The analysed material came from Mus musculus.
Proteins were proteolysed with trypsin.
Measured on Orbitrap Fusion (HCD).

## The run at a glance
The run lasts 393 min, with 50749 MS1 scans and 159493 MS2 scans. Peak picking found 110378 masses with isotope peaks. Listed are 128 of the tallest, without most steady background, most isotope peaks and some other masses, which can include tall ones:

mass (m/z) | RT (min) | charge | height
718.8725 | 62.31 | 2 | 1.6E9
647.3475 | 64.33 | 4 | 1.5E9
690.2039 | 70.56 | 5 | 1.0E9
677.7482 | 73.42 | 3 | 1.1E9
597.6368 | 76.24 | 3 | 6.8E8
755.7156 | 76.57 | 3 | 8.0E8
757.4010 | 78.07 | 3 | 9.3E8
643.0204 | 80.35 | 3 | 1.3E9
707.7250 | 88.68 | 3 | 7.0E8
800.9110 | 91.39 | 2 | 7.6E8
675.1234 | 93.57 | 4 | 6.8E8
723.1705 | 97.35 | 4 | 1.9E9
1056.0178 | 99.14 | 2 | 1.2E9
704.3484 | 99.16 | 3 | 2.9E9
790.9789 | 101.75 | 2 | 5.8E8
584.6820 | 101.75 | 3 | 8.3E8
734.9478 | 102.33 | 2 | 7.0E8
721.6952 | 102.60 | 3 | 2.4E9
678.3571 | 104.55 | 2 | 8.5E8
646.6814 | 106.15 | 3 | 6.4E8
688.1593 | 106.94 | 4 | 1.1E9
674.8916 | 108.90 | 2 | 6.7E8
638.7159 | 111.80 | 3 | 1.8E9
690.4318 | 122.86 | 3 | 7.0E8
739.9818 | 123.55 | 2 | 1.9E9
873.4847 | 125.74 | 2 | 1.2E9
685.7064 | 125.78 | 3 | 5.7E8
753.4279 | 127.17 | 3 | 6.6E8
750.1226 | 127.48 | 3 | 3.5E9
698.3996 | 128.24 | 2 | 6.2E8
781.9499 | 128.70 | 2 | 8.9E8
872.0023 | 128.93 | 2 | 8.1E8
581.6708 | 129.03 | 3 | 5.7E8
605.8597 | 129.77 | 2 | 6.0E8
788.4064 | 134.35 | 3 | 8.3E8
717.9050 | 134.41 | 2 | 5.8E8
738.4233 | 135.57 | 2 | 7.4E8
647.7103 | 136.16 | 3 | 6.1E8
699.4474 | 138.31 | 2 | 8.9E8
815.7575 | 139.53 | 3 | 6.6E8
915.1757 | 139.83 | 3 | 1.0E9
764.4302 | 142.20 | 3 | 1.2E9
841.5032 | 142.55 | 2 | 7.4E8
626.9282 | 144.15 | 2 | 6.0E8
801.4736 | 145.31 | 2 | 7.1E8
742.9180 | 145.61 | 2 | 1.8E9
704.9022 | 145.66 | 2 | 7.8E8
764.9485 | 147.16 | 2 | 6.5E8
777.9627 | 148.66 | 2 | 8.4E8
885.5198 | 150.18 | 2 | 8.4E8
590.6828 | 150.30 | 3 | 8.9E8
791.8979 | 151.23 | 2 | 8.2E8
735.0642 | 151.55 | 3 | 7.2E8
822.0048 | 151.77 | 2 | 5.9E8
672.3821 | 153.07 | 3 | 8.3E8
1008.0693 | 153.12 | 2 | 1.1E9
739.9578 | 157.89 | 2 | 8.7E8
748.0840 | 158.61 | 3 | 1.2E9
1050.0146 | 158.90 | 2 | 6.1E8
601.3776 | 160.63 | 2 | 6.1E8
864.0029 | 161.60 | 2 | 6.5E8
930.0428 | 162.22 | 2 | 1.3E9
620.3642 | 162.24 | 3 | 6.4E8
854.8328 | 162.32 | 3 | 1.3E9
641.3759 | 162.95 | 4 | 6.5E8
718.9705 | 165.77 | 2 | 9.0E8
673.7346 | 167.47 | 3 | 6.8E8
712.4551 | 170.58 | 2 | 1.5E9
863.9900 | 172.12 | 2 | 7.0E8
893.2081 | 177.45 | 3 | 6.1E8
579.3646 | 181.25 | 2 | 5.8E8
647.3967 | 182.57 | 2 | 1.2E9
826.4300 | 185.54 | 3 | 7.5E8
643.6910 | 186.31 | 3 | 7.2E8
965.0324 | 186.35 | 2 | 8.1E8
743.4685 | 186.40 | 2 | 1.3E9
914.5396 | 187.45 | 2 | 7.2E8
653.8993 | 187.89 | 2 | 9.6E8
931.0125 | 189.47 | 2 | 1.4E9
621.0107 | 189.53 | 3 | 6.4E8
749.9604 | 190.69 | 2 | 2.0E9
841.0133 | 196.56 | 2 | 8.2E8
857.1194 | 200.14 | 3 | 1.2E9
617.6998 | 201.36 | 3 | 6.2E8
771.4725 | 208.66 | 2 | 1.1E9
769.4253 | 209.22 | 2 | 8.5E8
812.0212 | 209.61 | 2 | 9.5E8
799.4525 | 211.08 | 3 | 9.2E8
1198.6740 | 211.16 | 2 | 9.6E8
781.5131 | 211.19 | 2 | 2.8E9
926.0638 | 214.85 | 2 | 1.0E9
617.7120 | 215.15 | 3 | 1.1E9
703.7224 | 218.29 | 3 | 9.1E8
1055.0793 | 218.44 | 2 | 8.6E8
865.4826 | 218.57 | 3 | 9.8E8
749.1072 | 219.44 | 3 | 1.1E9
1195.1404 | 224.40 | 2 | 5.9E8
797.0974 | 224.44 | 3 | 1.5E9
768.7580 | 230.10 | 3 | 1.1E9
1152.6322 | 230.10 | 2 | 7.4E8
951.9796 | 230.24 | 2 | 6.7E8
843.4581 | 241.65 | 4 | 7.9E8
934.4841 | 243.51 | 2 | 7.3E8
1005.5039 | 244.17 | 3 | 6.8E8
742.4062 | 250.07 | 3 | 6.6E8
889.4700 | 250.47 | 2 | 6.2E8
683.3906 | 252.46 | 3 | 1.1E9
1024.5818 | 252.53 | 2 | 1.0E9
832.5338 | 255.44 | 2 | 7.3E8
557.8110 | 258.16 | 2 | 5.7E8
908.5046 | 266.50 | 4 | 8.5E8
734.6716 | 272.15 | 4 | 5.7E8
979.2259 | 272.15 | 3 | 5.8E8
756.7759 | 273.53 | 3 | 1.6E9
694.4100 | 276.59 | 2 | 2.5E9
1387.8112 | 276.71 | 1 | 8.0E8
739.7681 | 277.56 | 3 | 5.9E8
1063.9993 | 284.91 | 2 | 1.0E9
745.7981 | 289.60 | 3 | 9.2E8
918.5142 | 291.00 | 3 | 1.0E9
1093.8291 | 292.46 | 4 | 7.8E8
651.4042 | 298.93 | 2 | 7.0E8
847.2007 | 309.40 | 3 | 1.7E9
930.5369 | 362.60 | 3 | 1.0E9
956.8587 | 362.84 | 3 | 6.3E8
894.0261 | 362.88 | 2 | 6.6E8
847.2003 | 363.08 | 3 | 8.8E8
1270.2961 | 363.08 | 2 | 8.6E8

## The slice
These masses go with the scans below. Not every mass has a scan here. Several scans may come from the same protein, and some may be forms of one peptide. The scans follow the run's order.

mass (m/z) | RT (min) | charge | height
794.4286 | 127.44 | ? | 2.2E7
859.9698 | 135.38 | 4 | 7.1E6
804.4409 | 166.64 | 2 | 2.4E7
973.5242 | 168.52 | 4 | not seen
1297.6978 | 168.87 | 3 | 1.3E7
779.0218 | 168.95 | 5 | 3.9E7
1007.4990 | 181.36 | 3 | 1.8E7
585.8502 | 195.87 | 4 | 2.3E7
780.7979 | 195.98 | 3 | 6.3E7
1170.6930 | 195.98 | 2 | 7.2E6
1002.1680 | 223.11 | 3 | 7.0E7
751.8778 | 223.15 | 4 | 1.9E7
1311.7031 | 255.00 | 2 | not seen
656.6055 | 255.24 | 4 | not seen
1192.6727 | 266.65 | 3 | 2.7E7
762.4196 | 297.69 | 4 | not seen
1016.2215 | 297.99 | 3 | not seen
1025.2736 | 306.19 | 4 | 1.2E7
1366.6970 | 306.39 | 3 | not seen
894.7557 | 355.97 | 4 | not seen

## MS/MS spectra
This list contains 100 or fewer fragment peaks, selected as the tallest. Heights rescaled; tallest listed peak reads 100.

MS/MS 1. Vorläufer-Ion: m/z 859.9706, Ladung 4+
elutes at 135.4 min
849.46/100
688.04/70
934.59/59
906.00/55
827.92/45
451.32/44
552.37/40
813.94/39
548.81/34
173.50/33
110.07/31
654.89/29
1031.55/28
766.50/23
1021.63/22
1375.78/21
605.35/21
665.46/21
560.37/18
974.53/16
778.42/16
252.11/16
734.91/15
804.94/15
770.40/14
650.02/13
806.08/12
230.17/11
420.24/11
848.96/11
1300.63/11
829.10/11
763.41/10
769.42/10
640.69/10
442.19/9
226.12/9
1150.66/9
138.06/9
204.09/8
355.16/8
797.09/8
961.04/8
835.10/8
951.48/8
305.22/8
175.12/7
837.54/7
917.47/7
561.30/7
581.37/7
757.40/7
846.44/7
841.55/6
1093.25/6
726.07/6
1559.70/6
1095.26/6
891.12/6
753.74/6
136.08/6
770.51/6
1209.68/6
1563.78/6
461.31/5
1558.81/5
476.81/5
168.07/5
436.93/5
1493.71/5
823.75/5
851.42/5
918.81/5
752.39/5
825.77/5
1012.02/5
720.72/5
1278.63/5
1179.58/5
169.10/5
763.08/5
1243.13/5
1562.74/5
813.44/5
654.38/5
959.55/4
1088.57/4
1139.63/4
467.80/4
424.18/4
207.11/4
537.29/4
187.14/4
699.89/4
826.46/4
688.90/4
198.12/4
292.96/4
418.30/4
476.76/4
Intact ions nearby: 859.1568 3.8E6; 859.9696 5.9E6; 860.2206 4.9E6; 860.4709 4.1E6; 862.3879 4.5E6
First choice: [TMTpro]-DK[TMTpro]EDLVC[Carbamidomethyl]SAALHNPQESPATLTK[TMTpro] [99%]
From: Reticulon-4 (Rtn4, Q99P72)
Interpreted peaks:
| m/z | ion |
|---|---|
| 849.46 | b_10++ |
| 688.04 | b_13+++ |
| 934.59 | y_6+ |
| 906.00 | b_11++ |
| 451.32 | y_1+ |
| 552.37 | y_2+ |
| 813.94 | b_9++ |
| 548.81 | b_4++ |
| 110.07 | immonium H |
| 654.89 | b_6++ |
| 1031.55 | b_13++ |
| 766.50 | y_4+ |
| 1021.63 | y_7+ |
| 1375.78 | y_10+ |
| 605.35 | b_5++ |
| 665.46 | y_3+ |
| 974.53 | b_12++ |
| 778.42 | b_8++ |
| 252.11 | int(HN) |
| 734.91 | b_7++ |
| 804.94 | b_9-H2O++ |
| 650.02 | b_12+++ |
| 806.08 | b_16+++ |
| 420.24 | b_1+ |
| 763.41 | b_15+++ M+1 |
| 769.42 | b_8-H2O++ |
| 442.19 | int(PQES) |
| 226.12 | int(PQ) |
| 1150.66 | y_8+ |
| 355.16 | int(PQE) |
| 835.10 | b_17+++ |
| 305.22 | tag ion |
| 837.54 | y_5+ |
| 891.12 | b_19+++ |
| 169.10 | int(PA) |
| 763.08 | b_15+++ |
| 1243.13 | b_17-H2O++ |
| 467.80 | y_6++ |
| 198.12 | int(PQ-CO) |

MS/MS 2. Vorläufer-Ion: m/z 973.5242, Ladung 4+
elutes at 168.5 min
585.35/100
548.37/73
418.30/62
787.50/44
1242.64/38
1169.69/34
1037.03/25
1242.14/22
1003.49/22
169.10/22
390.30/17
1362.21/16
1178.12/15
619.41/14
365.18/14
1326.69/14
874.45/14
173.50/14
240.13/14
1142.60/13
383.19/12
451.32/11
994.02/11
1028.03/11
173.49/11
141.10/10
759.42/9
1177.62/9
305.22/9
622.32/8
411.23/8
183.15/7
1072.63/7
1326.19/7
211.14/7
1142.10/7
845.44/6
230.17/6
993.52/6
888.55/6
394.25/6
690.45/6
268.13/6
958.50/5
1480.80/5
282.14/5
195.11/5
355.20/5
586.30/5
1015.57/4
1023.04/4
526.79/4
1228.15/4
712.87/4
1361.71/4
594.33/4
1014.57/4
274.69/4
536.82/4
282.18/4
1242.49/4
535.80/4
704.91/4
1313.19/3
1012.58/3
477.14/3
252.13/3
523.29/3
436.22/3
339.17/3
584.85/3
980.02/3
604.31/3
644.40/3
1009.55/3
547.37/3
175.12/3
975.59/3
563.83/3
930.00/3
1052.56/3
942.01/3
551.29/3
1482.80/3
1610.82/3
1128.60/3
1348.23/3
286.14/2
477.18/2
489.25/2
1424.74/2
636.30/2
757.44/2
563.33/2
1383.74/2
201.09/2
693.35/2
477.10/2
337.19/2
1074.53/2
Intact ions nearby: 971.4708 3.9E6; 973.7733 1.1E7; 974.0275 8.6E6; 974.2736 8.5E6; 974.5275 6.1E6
First choice: [TMTpro]-LPEDDEPPARPPAPAGASPLAEPAAPPSTPAAPK[TMTpro] [99%]
From: Reticulon-4 (Rtn4, Q99P72)
Interpreted peaks:
| m/z | ion |
|---|---|
| 585.35 | y_9++ |
| 548.37 | y_2+ |
| 418.30 | b_1+ |
| 787.50 | y_5+ |
| 1242.64 | b_22++ M+1 |
| 1169.69 | y_9+ |
| 1037.03 | b_18++ |
| 1242.14 | b_22++ |
| 1003.49 | b_6+ |
| 169.10 | int(PA) |
| 390.30 | a_1+ |
| 1178.12 | b_21++ M+1 |
| 619.41 | y_3+ |
| 1326.69 | b_24++ M+1 |
| 874.45 | b_5+ |
| 240.13 | int(APA) |
| 1142.60 | b_20++ M+1 |
| 383.19 | int(PPST) |
| 451.32 | y_1+ |
| 994.02 | b_17++ M+1 |
| 1028.03 | b_18-H2O++ |
| 141.10 | int(PA-CO) |
| 759.42 | b_4+ |
| 1177.62 | b_21++ |
| 305.22 | tag ion |
| 411.23 | int(PLAE) |
| 183.15 | int(PL-CO) |
| 1072.63 | y_8+ |
| 1326.19 | b_24++ |
| 211.14 | int(PL) |
| 1142.10 | b_20++ |
| 845.44 | b_13++ |
| 993.52 | b_17++ |
| 888.55 | y_6+ |
| 394.25 | y_5++ |
| 690.45 | y_4+ |
| 268.13 | int(PST-H2O) |
| 282.14 | int(PPS) |
| 195.11 | int(PP) |
| 712.87 | b_10++ |
| 1361.71 | b_25++ |
| 274.69 | y_2++ |
| 536.82 | y_8++ |
| 282.18 | int(PLA) |
| 704.91 | y_12++ |
| 644.40 | b_3+ |
| 975.59 | y_7+ |
| 551.29 | int(PPSTPA) |
| 286.14 | int(PST) |
| 1424.74 | b_10+ |
| 201.09 | int(AE) |
| 337.19 | int(PAPA) |

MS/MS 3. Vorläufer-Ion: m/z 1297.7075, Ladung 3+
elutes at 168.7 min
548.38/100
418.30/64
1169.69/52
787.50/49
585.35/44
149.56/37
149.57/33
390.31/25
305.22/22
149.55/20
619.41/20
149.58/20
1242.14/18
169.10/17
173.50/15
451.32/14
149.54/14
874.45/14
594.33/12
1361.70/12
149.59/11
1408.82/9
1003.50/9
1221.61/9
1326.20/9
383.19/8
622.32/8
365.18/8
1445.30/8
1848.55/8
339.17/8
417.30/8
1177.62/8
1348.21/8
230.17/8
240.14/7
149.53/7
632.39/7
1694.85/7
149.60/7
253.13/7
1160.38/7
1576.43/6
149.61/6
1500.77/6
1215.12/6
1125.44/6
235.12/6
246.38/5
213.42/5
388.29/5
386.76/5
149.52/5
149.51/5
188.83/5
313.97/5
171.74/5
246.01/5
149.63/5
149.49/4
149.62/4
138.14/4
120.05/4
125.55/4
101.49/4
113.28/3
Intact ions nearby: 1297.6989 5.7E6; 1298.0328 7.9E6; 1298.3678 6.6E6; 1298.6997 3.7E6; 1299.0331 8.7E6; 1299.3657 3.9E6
Same neutral mass as scan 2, in a different charge state and at about the same time. The peaks in common include that scan's b_24++, b_25++, y_1+, y_2+, y_3+, y_5+, y_9+ and y_9++.
First choice: [TMTpro]-LPEDDEPPARPPAPAGASPLAEPAAPPSTPAAPK[TMTpro] [90%]
From: Reticulon-4 (Rtn4, Q99P72)
Interpreted peaks:
| m/z | ion |
|---|---|
| 548.38 | y_2+ |
| 418.30 | b_1+ |
| 1169.69 | y_9+ |
| 787.50 | y_5+ |
| 585.35 | y_9++ |
| 390.31 | a_1+ |
| 305.22 | tag ion |
| 619.41 | y_3+ |
| 1242.14 | b_22++ |
| 169.10 | int(PA) |
| 451.32 | y_1+ |
| 874.45 | b_5+ |
| 1361.70 | b_25++ |
| 1408.82 | y_12+ |
| 1003.50 | b_6+ |
| 1326.20 | b_24++ |
| 383.19 | int(PPST) |
| 1177.62 | b_21++ |
| 240.14 | int(APA) |

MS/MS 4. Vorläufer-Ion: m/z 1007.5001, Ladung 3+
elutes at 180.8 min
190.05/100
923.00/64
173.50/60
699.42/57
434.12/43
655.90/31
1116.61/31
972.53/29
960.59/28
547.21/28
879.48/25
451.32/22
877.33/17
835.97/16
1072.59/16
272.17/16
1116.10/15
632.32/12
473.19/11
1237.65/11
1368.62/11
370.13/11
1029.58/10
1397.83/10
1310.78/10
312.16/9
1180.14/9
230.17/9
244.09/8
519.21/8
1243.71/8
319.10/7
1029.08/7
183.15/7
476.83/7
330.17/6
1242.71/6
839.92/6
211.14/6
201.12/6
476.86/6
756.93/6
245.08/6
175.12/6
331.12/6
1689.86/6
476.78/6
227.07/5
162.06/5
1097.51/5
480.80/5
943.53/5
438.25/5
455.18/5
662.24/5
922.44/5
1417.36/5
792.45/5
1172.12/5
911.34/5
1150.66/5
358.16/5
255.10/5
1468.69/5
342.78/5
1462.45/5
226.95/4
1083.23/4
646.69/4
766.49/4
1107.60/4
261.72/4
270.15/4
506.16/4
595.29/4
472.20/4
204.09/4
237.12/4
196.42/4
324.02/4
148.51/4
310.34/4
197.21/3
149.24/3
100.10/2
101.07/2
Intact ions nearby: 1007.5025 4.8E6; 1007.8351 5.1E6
First choice: [Acetyl]-M[Oxidation]EDIDQSSLVSSSADSPPRPPPAFK[TMTpro] [99%]
From: Reticulon-4 (Rtn4, Q99P72)
Interpreted peaks:
| m/z | ion |
|---|---|
| 190.05 | b_1+ |
| 923.00 | y_15++ |
| 699.42 | y_10++ |
| 434.12 | b_3+ |
| 655.90 | y_9++ |
| 1116.61 | y_19++ M+1 |
| 972.53 | y_16++ |
| 960.59 | y_6+ |
| 547.21 | b_4+ |
| 879.48 | y_14++ |
| 451.32 | y_1+ |
| 877.33 | b_7+ |
| 835.97 | y_13++ |
| 1072.59 | y_18++ |
| 1116.10 | y_19++ |
| 473.19 | int(EDID) |
| 1237.65 | y_21++ |
| 370.13 | b_3-CH4SO+ |
| 1029.58 | y_17++ M+1 |
| 1397.83 | y_10+ |
| 1310.78 | y_9+ |
| 1180.14 | y_20++ |
| 244.09 | int(DQ) |
| 519.21 | a_4+ |
| 319.10 | b_2+ |
| 1029.08 | y_17++ |
| 201.12 | int(SL) |
| 756.93 | y_11++ |
| 245.08 | int(ED) |
| 331.12 | int(DQS) |
| 227.07 | int(ED-H2O) |
| 162.06 | a_1+ |
| 480.80 | y_6++ |
| 438.25 | int(SPPR) |
| 662.24 | b_5+ |
| 792.45 | y_12++ |
| 358.16 | int(EDI) |
| 255.10 | b_2-CH4SO+ |
| 766.49 | y_4+ |
| 1107.60 | y_19-NH3++ |
| 472.20 | int(DIDQ) |
| 101.07 | immonium Q |

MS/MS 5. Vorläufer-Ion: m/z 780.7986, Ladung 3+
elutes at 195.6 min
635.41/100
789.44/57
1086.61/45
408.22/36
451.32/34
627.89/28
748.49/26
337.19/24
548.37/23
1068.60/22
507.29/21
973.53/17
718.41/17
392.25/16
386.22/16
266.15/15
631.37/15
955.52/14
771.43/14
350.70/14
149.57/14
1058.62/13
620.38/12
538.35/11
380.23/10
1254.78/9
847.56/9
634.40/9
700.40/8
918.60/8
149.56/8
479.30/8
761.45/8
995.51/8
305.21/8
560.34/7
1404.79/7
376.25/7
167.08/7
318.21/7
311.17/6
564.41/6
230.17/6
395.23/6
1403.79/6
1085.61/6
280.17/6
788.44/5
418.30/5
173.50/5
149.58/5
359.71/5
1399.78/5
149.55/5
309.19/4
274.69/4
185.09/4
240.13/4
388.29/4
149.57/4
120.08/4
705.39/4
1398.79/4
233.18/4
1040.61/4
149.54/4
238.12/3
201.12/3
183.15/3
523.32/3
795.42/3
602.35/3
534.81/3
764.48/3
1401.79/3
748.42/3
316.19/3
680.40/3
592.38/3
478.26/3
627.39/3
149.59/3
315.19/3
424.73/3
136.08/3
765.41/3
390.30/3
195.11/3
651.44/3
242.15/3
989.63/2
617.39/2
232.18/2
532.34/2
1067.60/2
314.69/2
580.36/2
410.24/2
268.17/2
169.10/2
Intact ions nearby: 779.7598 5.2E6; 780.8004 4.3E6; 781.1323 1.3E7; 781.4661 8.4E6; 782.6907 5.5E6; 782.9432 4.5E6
First choice: [TMTpro]-SPAASAPSLPPAAAVLPSK[TMTpro] [99%]
From: Reticulon-4 (Rtn4, Q99P72)
Interpreted peaks:
| m/z | ion |
|---|---|
| 635.41 | y_3+ |
| 789.44 | b_6+ |
| 1086.61 | b_9+ |
| 408.22 | int(PPAAA) |
| 451.32 | y_1+ |
| 627.89 | y_10++ |
| 748.49 | y_4+ |
| 337.19 | int(PPAA) |
| 1068.60 | b_9-H2O+ |
| 507.29 | int(PPAAAV) |
| 973.53 | b_8+ |
| 718.41 | b_5+ |
| 392.25 | b_1+ |
| 266.15 | int(PPA) |
| 631.37 | b_4+ |
| 955.52 | b_8-H2O+ |
| 771.43 | b_6-H2O+ |
| 1058.62 | a_9+ |
| 538.35 | y_2+ |
| 1254.78 | y_10+ |
| 847.56 | y_5+ |
| 700.40 | b_5-H2O+ |
| 918.60 | y_6+ |
| 761.45 | a_6+ |
| 305.21 | tag ion |
| 560.34 | b_3+ |
| 1404.79 | b_13-H2O+ |
| 167.08 | int(PS-H2O) |
| 318.21 | y_3++ |
| 311.17 | int(PAAA) |
| 395.23 | int(PSLP) |
| 185.09 | int(PS) |
| 240.13 | int(PAA) |
| 201.12 | int(SL) |
| 523.32 | int(PAAAVL) |
| 195.11 | int(PP) |
| 242.15 | int(AAV) |
| 989.63 | y_7+ |
| 617.39 | y_3-H2O+ |
| 532.34 | a_3+ |
| 410.24 | int(PAAAV) |
| 169.10 | int(PA) |

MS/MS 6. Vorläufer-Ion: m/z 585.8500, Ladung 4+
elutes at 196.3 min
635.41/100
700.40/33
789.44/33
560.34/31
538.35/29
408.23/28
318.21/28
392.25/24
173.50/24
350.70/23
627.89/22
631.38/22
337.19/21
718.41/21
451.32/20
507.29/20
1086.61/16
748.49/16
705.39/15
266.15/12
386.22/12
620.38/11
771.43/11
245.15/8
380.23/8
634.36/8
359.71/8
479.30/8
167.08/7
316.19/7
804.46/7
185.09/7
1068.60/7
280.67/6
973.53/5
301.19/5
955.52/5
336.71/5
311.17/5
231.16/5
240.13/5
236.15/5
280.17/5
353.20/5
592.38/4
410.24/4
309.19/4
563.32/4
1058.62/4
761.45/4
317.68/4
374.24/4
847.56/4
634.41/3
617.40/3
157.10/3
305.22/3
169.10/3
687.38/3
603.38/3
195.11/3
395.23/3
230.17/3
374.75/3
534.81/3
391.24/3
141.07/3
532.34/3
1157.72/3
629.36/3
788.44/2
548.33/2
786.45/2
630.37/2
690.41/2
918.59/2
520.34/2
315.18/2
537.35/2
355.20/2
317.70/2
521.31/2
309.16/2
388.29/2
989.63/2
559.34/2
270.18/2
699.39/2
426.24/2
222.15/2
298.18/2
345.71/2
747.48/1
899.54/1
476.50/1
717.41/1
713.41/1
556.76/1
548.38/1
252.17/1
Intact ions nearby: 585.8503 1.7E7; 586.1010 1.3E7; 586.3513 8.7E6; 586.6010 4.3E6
Same neutral mass as scan 5, at another charge. The peaks in common include that scan's y_2+, y_3+, y_3++, y_4+, y_5+, y_6+, y_7+ and y_10++.
First choice: [TMTpro]-SPAASAPSLPPAAAVLPSK[TMTpro] [99%]
From: Reticulon-4 (Rtn4, Q99P72)
Interpreted peaks:
| m/z | ion |
|---|---|
| 635.41 | y_3+ |
| 700.40 | b_5-H2O+ |
| 789.44 | b_6+ |
| 560.34 | b_3+ |
| 538.35 | y_2+ |
| 408.23 | int(PPAAA) |
| 318.21 | y_3++ |
| 392.25 | b_1+ |
| 627.89 | y_10++ |
| 631.38 | b_4+ |
| 337.19 | int(PPAA) |
| 718.41 | b_5+ |
| 451.32 | y_1+ |
| 507.29 | int(PPAAAV) |
| 1086.61 | b_9+ |
| 748.49 | y_4+ |
| 266.15 | int(PPA) |
| 771.43 | b_6-H2O+ |
| 167.08 | int(PS-H2O) |
| 185.09 | int(PS) |
| 1068.60 | b_9-H2O+ |
| 973.53 | b_8+ |
| 955.52 | b_8-H2O+ |
| 311.17 | int(PAAA) |
| 240.13 | int(PAA) |
| 280.17 | int(PSL-H2O) |
| 410.24 | int(PAAAV) |
| 563.32 | int(PSLPPA) |
| 1058.62 | a_9+ |
| 761.45 | a_6+ |
| 847.56 | y_5+ |
| 617.40 | y_3-H2O+ |
| 157.10 | int(PS-CO) |
| 305.22 | tag ion |
| 169.10 | int(PA) |
| 603.38 | a_4+ |
| 195.11 | int(PP) |
| 395.23 | int(PSLP) |
| 374.75 | y_4++ |
| 532.34 | a_3+ |
| 1157.72 | y_9+ |
| 690.41 | a_5+ |
| 918.59 | y_6+ |
| 520.34 | y_2-H2O+ |
| 989.63 | y_7+ |
| 298.18 | int(PSL) |

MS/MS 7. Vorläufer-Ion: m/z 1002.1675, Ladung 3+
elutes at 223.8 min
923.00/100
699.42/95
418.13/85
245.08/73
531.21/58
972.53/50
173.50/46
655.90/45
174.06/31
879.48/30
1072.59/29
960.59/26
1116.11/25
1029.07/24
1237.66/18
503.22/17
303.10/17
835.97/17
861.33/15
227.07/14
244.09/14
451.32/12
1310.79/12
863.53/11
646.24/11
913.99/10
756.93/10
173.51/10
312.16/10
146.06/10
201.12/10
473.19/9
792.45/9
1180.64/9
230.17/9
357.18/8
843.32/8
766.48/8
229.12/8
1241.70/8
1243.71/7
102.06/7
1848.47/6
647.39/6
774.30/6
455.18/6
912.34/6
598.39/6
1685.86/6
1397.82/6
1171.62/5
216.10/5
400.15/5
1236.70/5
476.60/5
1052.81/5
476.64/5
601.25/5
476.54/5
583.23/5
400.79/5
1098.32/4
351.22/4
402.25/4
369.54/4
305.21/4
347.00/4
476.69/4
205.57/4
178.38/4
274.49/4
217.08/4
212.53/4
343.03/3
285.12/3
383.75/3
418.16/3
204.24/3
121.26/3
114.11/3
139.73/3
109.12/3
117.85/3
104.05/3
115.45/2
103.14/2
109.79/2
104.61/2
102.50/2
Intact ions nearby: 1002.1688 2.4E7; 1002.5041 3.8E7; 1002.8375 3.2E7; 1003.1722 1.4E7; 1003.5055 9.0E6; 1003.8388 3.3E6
Relative to scan 4, the neutral mass is about 16.00 Da lighter. The peaks in common include that scan's y_13++, y_14++, y_15++, y_16++, y_17++, y_18++, y_19++ and y_21++. Moved by the same mass: scan 4's b_1+ to 174.06, b_2+ to 303.10, b_3+ to 418.13, b_4+ to 531.21, b_5+ to 646.24.
First choice: [Acetyl]-MEDIDQSSLVSSSADSPPRPPPAFK[TMTpro] [99%]
From: Reticulon-4 (Rtn4, Q99P72)
Interpreted peaks:
| m/z | ion |
|---|---|
| 923.00 | y_15++ |
| 699.42 | y_10++ |
| 418.13 | b_3+ |
| 245.08 | int(ED) |
| 531.21 | b_4+ |
| 972.53 | y_16++ |
| 655.90 | y_9++ |
| 174.06 | b_1+ |
| 879.48 | y_14++ |
| 1072.59 | y_18++ |
| 960.59 | y_6+ |
| 1116.11 | y_19++ |
| 1029.07 | y_17++ |
| 1237.66 | y_21++ |
| 503.22 | a_4+ |
| 303.10 | b_2+ |
| 835.97 | y_13++ |
| 861.33 | b_7+ |
| 227.07 | int(ED-H2O) |
| 244.09 | int(DQ) |
| 451.32 | y_1+ |
| 1310.79 | y_9+ |
| 863.53 | y_5+ |
| 646.24 | b_5+ |
| 913.99 | y_15-H2O++ |
| 756.93 | y_11++ |
| 146.06 | a_1+ |
| 201.12 | int(SL) |
| 473.19 | int(EDID) |
| 792.45 | y_12++ |
| 357.18 | int(IDQ) |
| 843.32 | b_7-H2O+ |
| 766.48 | y_4+ |
| 229.12 | int(DI) |
| 102.06 | immonium E |
| 647.39 | y_9-NH3++ |
| 774.30 | b_6+ |
| 598.39 | y_2+ |
| 1397.82 | y_10+ |
| 1171.62 | y_20-NH3++ |
| 216.10 | int(QS) |
| 351.22 | int(PPR) |
| 305.21 | tag ion |
| 217.08 | int(ED-CO) |
| 383.75 | y_4++ |
| 418.16 | int(DQSS) |
| 104.05 | immonium M |

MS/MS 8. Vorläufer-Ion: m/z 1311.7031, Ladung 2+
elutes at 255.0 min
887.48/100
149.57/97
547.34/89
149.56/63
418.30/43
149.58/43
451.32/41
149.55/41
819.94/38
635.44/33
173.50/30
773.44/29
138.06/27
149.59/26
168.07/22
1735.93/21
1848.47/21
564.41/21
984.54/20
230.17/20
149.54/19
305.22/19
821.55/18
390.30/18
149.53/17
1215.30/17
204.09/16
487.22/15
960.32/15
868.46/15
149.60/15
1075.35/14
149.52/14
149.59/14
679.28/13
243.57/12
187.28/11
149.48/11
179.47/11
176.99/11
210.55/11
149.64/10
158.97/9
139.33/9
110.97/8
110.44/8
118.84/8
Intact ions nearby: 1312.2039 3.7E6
First choice: [TMTpro]-LEPENPPPYEEAMSVALK[TMTpro] [99%]
From: Reticulon-4 (Rtn4, Q99P72)
Interpreted peaks:
| m/z | ion |
|---|---|
| 887.48 | b_5+ |
| 547.34 | b_2+ |
| 418.30 | b_1+ |
| 451.32 | y_1+ |
| 819.94 | y_12++ |
| 635.44 | y_3+ |
| 773.44 | b_4+ |
| 1735.93 | y_13+ |
| 564.41 | y_2+ |
| 984.54 | b_6+ |
| 305.22 | tag ion |
| 821.55 | y_5+ |
| 390.30 | a_1+ |
| 487.22 | int(PPYE) |
| 868.46 | y_13++ |

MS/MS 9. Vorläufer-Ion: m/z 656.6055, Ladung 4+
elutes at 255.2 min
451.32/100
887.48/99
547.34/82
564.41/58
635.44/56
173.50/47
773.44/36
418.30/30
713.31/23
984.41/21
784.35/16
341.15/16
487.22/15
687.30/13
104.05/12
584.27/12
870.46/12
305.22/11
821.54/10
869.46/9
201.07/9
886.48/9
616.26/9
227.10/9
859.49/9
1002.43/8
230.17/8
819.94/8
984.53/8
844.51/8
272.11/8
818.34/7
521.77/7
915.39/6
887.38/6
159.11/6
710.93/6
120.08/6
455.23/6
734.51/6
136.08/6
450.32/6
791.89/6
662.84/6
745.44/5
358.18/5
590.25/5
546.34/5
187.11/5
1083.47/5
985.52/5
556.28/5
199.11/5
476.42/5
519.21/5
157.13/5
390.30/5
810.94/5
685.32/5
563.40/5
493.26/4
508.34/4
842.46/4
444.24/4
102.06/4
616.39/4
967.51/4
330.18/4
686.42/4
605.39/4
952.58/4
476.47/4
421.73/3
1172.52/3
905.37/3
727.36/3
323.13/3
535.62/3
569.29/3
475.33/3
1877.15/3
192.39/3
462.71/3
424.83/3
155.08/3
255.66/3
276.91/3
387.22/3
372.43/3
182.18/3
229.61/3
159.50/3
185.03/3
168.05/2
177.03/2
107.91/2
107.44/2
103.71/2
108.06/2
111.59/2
First choice: [TMTpro]-LEPENPPPYEEAMSVALK[TMTpro] via the M+1 peak [99%]
From: Reticulon-4 (Rtn4, Q99P72)
Interpreted peaks:
| m/z | ion |
|---|---|
| 451.32 | y_1+ |
| 887.48 | b_5+ |
| 547.34 | b_2+ |
| 564.41 | y_2+ |
| 635.44 | y_3+ |
| 773.44 | b_4+ |
| 418.30 | b_1+ |
| 713.31 | int(PPPYEE) |
| 341.15 | int(PEN) |
| 487.22 | int(PPYE) |
| 687.30 | int(PPYEEA) |
| 104.05 | immonium M |
| 584.27 | int(PPPYE) |
| 870.46 | b_5-NH3+ |
| 305.22 | tag ion |
| 821.54 | y_5+ |
| 869.46 | b_5-H2O+ |
| 616.26 | int(PPYEE) |
| 227.10 | int(EP) |
| 859.49 | a_5+ |
| 819.94 | y_12++ |
| 984.53 | b_6+ |
| 159.11 | int(SV-CO) |
| 455.23 | int(PPPY) |
| 734.51 | y_4+ |
| 136.08 | immonium Y |
| 745.44 | a_4+ |
| 358.18 | int(PPY) |
| 590.25 | int(PYEEA) |
| 187.11 | int(SV) |
| 199.11 | int(EP-CO) |
| 519.21 | int(PYEE) |
| 390.30 | a_1+ |
| 810.94 | y_12-H2O++ |
| 102.06 | immonium E |
| 967.51 | b_6-NH3+ |
| 952.58 | y_6+ |
| 323.13 | int(PEN-H2O) |

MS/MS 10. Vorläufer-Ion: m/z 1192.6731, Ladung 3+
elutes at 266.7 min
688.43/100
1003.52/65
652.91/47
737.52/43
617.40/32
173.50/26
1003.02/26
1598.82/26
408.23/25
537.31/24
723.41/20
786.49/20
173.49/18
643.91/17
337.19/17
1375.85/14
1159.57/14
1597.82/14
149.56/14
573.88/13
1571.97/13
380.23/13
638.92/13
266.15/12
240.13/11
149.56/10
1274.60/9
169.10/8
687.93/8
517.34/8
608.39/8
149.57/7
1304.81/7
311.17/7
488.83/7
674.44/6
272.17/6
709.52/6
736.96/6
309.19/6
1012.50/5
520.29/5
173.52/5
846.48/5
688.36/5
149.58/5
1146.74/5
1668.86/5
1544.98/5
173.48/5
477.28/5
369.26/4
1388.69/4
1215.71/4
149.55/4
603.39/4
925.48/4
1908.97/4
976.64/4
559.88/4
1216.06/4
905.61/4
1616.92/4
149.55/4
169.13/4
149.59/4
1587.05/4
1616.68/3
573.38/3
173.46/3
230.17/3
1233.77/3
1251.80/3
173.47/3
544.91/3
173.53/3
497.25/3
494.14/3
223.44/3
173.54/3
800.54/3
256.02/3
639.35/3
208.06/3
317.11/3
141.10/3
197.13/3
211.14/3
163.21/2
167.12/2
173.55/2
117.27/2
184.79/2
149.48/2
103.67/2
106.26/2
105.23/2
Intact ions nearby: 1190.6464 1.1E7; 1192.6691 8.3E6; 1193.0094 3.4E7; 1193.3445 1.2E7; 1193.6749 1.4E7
First choice: [TMTpro]-K[TMTpro]PAAGLSAAPVPPAAAPLLDFSSDSVPPAPR [99%]
From: Reticulon-4 (Rtn4, Q99P72)
Interpreted peaks:
| m/z | ion |
|---|---|
| 688.43 | b_9++ |
| 652.91 | b_8++ |
| 737.52 | b_1+ |
| 617.40 | b_7++ |
| 1003.02 | y_20++ |
| 1598.82 | y_15+ M+1 |
| 408.23 | int(PPAAA) |
| 537.31 | y_5+ |
| 723.41 | y_7+ |
| 786.49 | b_11++ |
| 643.91 | b_8-H2O++ |
| 337.19 | int(PPAA) |
| 1375.85 | b_9+ |
| 1159.57 | y_11+ |
| 1597.82 | y_15+ |
| 573.88 | b_6++ |
| 1571.97 | b_11+ |
| 266.15 | int(PPA) |
| 240.13 | int(PAA) |
| 1274.60 | y_12+ |
| 169.10 | int(PA) |
| 517.34 | b_5++ |
| 608.39 | b_7-H2O++ |
| 1304.81 | b_8+ |
| 311.17 | int(PAAA) |
| 488.83 | b_4++ |
| 272.17 | y_2+ |
| 709.52 | a_1+ |
| 736.96 | b_10++ |
| 1012.50 | y_10+ |
| 520.29 | y_5-NH3+ |
| 1146.74 | b_6+ |
| 1668.86 | y_16+ |
| 369.26 | b_1++ |
| 925.48 | y_9+ |
| 976.64 | b_4+ |
| 905.61 | b_3+ |
| 169.13 | int(PV-CO) |
| 1233.77 | b_7+ |
| 141.10 | int(PA-CO) |
| 197.13 | int(PV) |
| 211.14 | int(PL) |

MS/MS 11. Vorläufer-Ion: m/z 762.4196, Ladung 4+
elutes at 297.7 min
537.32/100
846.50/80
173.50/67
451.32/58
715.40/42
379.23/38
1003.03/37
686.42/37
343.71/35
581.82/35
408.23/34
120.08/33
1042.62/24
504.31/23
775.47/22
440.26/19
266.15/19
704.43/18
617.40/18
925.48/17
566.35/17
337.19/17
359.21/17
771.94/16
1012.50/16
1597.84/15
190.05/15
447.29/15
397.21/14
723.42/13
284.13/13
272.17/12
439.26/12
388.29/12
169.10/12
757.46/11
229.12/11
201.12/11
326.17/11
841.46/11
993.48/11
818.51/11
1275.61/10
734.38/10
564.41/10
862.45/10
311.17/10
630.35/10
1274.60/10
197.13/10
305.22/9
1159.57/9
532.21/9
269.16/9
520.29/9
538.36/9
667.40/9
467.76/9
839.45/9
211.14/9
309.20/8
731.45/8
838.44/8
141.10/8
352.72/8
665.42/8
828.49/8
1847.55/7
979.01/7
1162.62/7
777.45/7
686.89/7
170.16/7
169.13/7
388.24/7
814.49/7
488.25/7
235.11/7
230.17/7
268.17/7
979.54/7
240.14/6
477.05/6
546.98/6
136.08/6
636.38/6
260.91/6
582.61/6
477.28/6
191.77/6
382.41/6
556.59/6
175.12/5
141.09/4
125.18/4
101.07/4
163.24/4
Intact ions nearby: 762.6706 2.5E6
Against scan 10, the neutral mass is about 529.35 Da lighter. Recurring here: that scan's y_5+, y_7+, y_9+, y_10+, y_11+, y_12+, y_15+ and y_20++. Moved by the same mass: scan 10's b_4+ to 447.29 (b_2+ here), b_6+ to 617.40 (b_4+ here), b_7+ to 704.43 (b_5+ here), b_8+ to 775.47 (b_6+ here), b_9+ to 846.50 (b_7+ here).
First choice: [TMTpro]-AAGLSAAPVPPAAAPLLDFSSDSVPPAPR [99%]
From: Reticulon-4 (Rtn4, Q99P72)
Interpreted peaks:
| m/z | ion |
|---|---|
| 537.32 | y_5+ |
| 846.50 | b_7+ |
| 1003.03 | y_20++ |
| 686.42 | b_5-H2O+ |
| 408.23 | int(PPAAA) |
| 120.08 | immonium F |
| 1042.62 | b_9+ |
| 504.31 | b_3+ |
| 775.47 | b_6+ |
| 440.26 | y_4+ |
| 266.15 | int(PPA) |
| 704.43 | b_5+ |
| 617.40 | b_4+ |
| 925.48 | y_9+ |
| 337.19 | int(PPAA) |
| 1012.50 | y_10+ |
| 1597.84 | y_15+ |
| 447.29 | b_2+ |
| 723.42 | y_7+ |
| 272.17 | y_2+ |
| 439.26 | int(PLLD) |
| 757.46 | b_6-H2O+ |
| 818.51 | a_7+ |
| 1275.61 | y_12+ M+1 |
| 311.17 | int(PAAA) |
| 1274.60 | y_12+ |
| 305.22 | tag ion |
| 1159.57 | y_11+ |
| 269.16 | y_5++ |
| 520.29 | y_5-NH3+ |
| 839.45 | y_8+ M+1 |
| 838.44 | y_8+ |
| 828.49 | b_7-H2O+ |
| 268.17 | int(APV) |
| 240.14 | int(AAP) |
| 636.38 | y_6+ |
| 175.12 | y_1+ |

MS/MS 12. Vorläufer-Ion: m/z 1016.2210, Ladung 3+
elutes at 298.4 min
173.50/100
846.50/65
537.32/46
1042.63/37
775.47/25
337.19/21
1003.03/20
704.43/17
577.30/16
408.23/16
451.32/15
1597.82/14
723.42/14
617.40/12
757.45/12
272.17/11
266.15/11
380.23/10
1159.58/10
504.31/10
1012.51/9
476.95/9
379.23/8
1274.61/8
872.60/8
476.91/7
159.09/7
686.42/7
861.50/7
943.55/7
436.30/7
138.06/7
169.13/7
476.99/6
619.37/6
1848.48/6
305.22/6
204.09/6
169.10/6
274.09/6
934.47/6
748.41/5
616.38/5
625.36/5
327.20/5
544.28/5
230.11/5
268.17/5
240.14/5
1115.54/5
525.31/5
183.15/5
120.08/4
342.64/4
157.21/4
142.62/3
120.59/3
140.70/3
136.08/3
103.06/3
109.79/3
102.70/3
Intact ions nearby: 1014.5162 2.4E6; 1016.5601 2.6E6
The same neutral mass as scan 11, at another charge. Shared peaks include that scan's y_2+, y_5+, y_7+, y_10+, y_11+, y_12+, y_15+ and y_20++.
First choice: [TMTpro]-AAGLSAAPVPPAAAPLLDFSSDSVPPAPR [99%]
From: Reticulon-4 (Rtn4, Q99P72)
Interpreted peaks:
| m/z | ion |
|---|---|
| 846.50 | b_7+ |
| 537.32 | y_5+ |
| 1042.63 | b_9+ |
| 775.47 | b_6+ |
| 337.19 | int(PPAA) |
| 1003.03 | y_20++ |
| 704.43 | b_5+ |
| 408.23 | int(PPAAA) |
| 1597.82 | y_15+ |
| 723.42 | y_7+ |
| 617.40 | b_4+ |
| 757.45 | b_6-H2O+ |
| 272.17 | y_2+ |
| 266.15 | int(PPA) |
| 1159.58 | y_11+ |
| 504.31 | b_3+ |
| 1012.51 | y_10+ |
| 1274.61 | y_12+ |
| 686.42 | b_5-H2O+ |
| 943.55 | b_8+ |
| 305.22 | tag ion |
| 169.10 | int(AP) |
| 230.11 | int(SAA) |
| 268.17 | int(APV) |
| 240.14 | int(AAP) |
| 120.08 | immonium F |

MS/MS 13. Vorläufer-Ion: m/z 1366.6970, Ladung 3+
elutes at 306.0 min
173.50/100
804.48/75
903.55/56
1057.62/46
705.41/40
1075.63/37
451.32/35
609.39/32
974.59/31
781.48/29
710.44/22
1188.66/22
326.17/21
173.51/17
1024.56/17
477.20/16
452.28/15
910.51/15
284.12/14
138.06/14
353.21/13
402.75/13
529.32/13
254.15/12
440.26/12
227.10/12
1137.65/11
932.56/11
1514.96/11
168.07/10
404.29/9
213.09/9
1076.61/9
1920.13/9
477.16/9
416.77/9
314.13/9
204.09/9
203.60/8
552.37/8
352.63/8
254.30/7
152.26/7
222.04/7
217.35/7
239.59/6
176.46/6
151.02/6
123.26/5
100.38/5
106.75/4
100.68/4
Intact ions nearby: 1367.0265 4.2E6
First choice: [TMTpro]-VTEAVVATMPEGLTPDLVQEAC[Carbamidomethyl]ESELNEATGTK[TMTpro] [90%]
From: Reticulon-4 (Rtn4, Q99P72)
Interpreted peaks:
| m/z | ion |
|---|---|
| 804.48 | b_5+ |
| 903.55 | b_6+ |
| 1057.62 | b_8-H2O+ |
| 705.41 | b_4+ |
| 1075.63 | b_8+ |
| 451.32 | y_1+ |
| 609.39 | y_3+ |
| 974.59 | b_7+ |
| 781.48 | y_5+ |
| 710.44 | y_4+ |
| 1188.66 | b_9-H2O+ |
| 326.17 | int(PDL) |
| 1024.56 | y_7+ |
| 910.51 | y_6+ |
| 284.12 | int(PEG) |
| 227.10 | int(PE) |
| 1137.65 | y_8+ |
| 404.29 | b_1+ |
| 213.09 | int(PD) |
| 552.37 | y_2+ |

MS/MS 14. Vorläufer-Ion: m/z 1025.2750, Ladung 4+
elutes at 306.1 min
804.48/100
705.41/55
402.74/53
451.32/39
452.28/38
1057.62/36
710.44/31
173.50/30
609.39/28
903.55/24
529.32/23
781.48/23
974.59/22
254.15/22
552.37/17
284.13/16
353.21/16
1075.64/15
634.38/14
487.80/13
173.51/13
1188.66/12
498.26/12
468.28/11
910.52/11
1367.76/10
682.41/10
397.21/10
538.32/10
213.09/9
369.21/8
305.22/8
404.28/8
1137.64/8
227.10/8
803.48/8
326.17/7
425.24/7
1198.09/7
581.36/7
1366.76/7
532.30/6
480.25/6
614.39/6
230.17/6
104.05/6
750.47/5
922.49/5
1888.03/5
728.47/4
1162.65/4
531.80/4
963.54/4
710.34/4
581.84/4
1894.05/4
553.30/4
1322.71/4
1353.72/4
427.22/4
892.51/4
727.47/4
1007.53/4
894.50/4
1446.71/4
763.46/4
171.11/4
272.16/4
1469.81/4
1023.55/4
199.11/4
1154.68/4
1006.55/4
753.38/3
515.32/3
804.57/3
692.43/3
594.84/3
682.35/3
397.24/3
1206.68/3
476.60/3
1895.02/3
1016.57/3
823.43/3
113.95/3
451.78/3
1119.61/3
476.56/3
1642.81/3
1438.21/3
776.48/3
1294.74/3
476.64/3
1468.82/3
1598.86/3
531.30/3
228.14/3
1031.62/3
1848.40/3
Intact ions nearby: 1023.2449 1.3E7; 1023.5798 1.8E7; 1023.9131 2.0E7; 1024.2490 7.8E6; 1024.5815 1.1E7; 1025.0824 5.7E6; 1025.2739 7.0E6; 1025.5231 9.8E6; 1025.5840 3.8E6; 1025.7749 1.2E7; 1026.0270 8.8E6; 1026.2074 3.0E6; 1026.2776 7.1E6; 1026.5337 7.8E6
The same neutral mass as scan 13, in a different charge state and at about the same time. Shared peaks include that scan's b_8+, y_1+, y_2+, y_3+, y_4+, y_5+, y_6+ and y_8+.
First choice: [TMTpro]-VTEAVVATMPEGLTPDLVQEAC[Carbamidomethyl]ESELNEATGTK[TMTpro] [99%]
From: Reticulon-4 (Rtn4, Q99P72)
Interpreted peaks:
| m/z | ion |
|---|---|
| 804.48 | b_5+ |
| 705.41 | b_4+ |
| 451.32 | y_1+ |
| 1057.62 | b_8-H2O+ |
| 710.44 | y_4+ |
| 609.39 | y_3+ |
| 903.55 | b_6+ |
| 781.48 | y_5+ |
| 974.59 | b_7+ |
| 254.15 | int(VAT-H2O) |
| 552.37 | y_2+ |
| 284.13 | int(PEG) |
| 1075.64 | b_8+ |
| 634.38 | b_3+ |
| 1188.66 | b_9-H2O+ |
| 498.26 | int(PEGLT) |
| 910.52 | y_6+ |
| 397.21 | int(PEGL) |
| 213.09 | int(PD) |
| 369.21 | int(GLTP) |
| 305.22 | tag ion |
| 404.28 | b_1+ |
| 1137.64 | y_8+ |
| 227.10 | int(PE) |
| 326.17 | int(PDL) |
| 425.24 | int(PDLV) |
| 1198.09 | y_19++ |
| 104.05 | immonium M |
| 553.30 | int(PDLVQ) |
| 1353.72 | y_10+ |
| 427.22 | int(LTPD) |
| 892.51 | y_6-H2O+ |
| 1007.53 | y_7-NH3+ |
| 1446.71 | y_24++ |
| 763.46 | y_5-H2O+ |
| 171.11 | int(AV) |
| 272.16 | int(VAT) |
| 199.11 | int(TP) |
| 1006.55 | y_7-H2O+ |
| 692.43 | y_4-H2O+ |
| 682.35 | int(PDLVQE) |
| 1206.68 | b_9+ |
| 1642.81 | y_12+ |
| 1438.21 | y_24-NH3++ |
| 776.48 | a_5+ |
| 228.14 | int(VQ) |

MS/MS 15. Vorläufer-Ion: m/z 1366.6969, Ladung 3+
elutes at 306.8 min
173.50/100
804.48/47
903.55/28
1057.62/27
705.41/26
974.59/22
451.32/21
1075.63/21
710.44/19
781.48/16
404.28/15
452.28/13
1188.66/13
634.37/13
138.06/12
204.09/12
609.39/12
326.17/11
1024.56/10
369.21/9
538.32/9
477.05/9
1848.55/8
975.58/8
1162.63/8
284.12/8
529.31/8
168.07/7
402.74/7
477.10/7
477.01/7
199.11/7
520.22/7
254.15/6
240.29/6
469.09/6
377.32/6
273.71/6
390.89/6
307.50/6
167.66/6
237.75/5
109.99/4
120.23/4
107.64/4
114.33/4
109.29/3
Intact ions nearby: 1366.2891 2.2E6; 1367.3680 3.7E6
Same precursor as scan 13. The peaks in common include that scan's b_6+, b_7+, b_8+, y_1+, y_3+, y_4+, y_5+ and y_7+.
First choice: [TMTpro]-VTEAVVATMPEGLTPDLVQEAC[Carbamidomethyl]ESELNEATGTK[TMTpro] [90%]
From: Reticulon-4 (Rtn4, Q99P72)
Interpreted peaks:
| m/z | ion |
|---|---|
| 804.48 | b_5+ |
| 903.55 | b_6+ |
| 1057.62 | b_8-H2O+ |
| 705.41 | b_4+ |
| 974.59 | b_7+ |
| 451.32 | y_1+ |
| 1075.63 | b_8+ |
| 710.44 | y_4+ |
| 781.48 | y_5+ |
| 404.28 | b_1+ |
| 1188.66 | b_9-H2O+ |
| 634.37 | b_3+ |
| 609.39 | y_3+ |
| 326.17 | int(PDL) |
| 1024.56 | y_7+ |
| 369.21 | int(GLTP) |
| 284.12 | int(PEG) |
| 199.11 | int(TP) |

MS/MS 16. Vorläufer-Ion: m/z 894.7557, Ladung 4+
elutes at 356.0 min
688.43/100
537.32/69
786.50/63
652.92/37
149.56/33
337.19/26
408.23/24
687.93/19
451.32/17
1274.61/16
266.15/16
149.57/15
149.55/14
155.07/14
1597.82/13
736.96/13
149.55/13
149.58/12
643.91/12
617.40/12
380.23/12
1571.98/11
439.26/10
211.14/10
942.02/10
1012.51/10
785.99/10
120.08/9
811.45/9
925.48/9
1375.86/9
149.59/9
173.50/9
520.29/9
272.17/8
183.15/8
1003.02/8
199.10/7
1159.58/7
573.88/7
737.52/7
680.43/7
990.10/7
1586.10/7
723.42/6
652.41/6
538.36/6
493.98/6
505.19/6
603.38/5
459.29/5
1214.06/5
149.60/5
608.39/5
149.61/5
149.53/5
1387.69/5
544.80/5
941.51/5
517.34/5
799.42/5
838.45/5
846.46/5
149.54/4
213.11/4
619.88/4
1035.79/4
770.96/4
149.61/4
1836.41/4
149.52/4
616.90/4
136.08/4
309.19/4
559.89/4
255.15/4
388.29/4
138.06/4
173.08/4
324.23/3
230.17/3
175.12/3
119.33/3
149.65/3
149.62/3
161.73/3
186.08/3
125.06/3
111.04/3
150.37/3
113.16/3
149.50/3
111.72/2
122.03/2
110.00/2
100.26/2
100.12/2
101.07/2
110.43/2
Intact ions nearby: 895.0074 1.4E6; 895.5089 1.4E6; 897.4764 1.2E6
Same neutral mass as scan 10, at another charge, but 89 min later. The peaks in common include that scan's y_5+, y_7+, y_9+, y_10+, y_11+, y_12+, y_15+ and y_20++.
First choice: [TMTpro]-K[TMTpro]PAAGLSAAPVPPAAAPLLDFSSDSVPPAPR [99%]
From: Reticulon-4 (Rtn4, Q99P72)
Interpreted peaks:
| m/z | ion |
|---|---|
| 688.43 | b_9++ |
| 537.32 | y_5+ |
| 786.50 | b_11++ |
| 652.92 | b_8++ |
| 337.19 | int(PPAA) |
| 408.23 | int(PPAAA) |
| 1274.61 | y_12+ |
| 266.15 | int(PPA) |
| 1597.82 | y_15+ |
| 736.96 | b_10++ |
| 643.91 | b_8-H2O++ |
| 617.40 | b_7++ |
| 1571.98 | b_11+ |
| 439.26 | int(PLLD) |
| 211.14 | int(PL) |
| 1012.51 | y_10+ |
| 120.08 | immonium F |
| 925.48 | y_9+ |
| 1375.86 | b_9+ |
| 520.29 | y_5-NH3+ |
| 272.17 | y_2+ |
| 183.15 | int(PL-CO) |
| 1003.02 | y_20++ |
| 1159.58 | y_11+ |
| 573.88 | b_6++ |
| 737.52 | b_1+ |
| 990.10 | b_16++ |
| 723.42 | y_7+ |
| 608.39 | b_7-H2O++ |
| 1387.69 | y_13+ |
| 517.34 | b_5++ |
| 799.42 | y_15++ |
| 838.45 | y_8+ |
| 255.15 | y_2-NH3+ |
| 324.23 | int(PLL) |
| 175.12 | y_1+ |

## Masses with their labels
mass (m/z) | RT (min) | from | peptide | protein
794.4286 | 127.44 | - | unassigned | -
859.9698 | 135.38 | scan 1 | [TMTpro]-DK[TMTpro]EDLVC[Carbamidomethyl]SAALHNPQESPATLTK[TMTpro] | Rtn4
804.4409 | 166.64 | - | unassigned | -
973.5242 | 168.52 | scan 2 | [TMTpro]-LPEDDEPPARPPAPAGASPLAEPAAPPSTPAAPK[TMTpro] | Rtn4
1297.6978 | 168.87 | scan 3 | [TMTpro]-LPEDDEPPARPPAPAGASPLAEPAAPPSTPAAPK[TMTpro] | Rtn4
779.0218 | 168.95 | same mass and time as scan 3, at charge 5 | [TMTpro]-LPEDDEPPARPPAPAGASPLAEPAAPPSTPAAPK[TMTpro] | Rtn4
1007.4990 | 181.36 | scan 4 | [Acetyl]-M[Oxidation]EDIDQSSLVSSSADSPPRPPPAFK[TMTpro] | Rtn4
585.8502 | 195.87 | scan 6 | [TMTpro]-SPAASAPSLPPAAAVLPSK[TMTpro] | Rtn4
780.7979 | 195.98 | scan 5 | [TMTpro]-SPAASAPSLPPAAAVLPSK[TMTpro] | Rtn4
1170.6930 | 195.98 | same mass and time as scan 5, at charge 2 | [TMTpro]-SPAASAPSLPPAAAVLPSK[TMTpro] | Rtn4
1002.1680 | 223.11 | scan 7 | [Acetyl]-MEDIDQSSLVSSSADSPPRPPPAFK[TMTpro] | Rtn4
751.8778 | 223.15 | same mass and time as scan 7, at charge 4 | [Acetyl]-MEDIDQSSLVSSSADSPPRPPPAFK[TMTpro] | Rtn4
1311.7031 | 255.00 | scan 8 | [TMTpro]-LEPENPPPYEEAMSVALK[TMTpro] | Rtn4
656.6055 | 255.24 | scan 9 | [TMTpro]-LEPENPPPYEEAMSVALK[TMTpro] via the M+1 peak | Rtn4
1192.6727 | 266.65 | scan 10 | [TMTpro]-K[TMTpro]PAAGLSAAPVPPAAAPLLDFSSDSVPPAPR | Rtn4
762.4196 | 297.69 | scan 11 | [TMTpro]-AAGLSAAPVPPAAAPLLDFSSDSVPPAPR | Rtn4
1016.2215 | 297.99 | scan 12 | [TMTpro]-AAGLSAAPVPPAAAPLLDFSSDSVPPAPR | Rtn4
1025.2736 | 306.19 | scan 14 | [TMTpro]-VTEAVVATMPEGLTPDLVQEAC[Carbamidomethyl]ESELNEATGTK[TMTpro] | Rtn4
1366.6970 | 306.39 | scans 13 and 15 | [TMTpro]-VTEAVVATMPEGLTPDLVQEAC[Carbamidomethyl]ESELNEATGTK[TMTpro] | Rtn4
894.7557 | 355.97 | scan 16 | [TMTpro]-K[TMTpro]PAAGLSAAPVPPAAAPLLDFSSDSVPPAPR | Rtn4

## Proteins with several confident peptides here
- Scans 1, 2, 3, 4, 5, 6, 7, 8, 9, 10, 11, 12, 13, 14, 15 and 16: 8 peptides of Reticulon-4 (Rtn4, Q99P72). These scans cover residues 1-25, 59-89, 109-161, 313-335, 516-548 and 630-647 of its 1162 residues.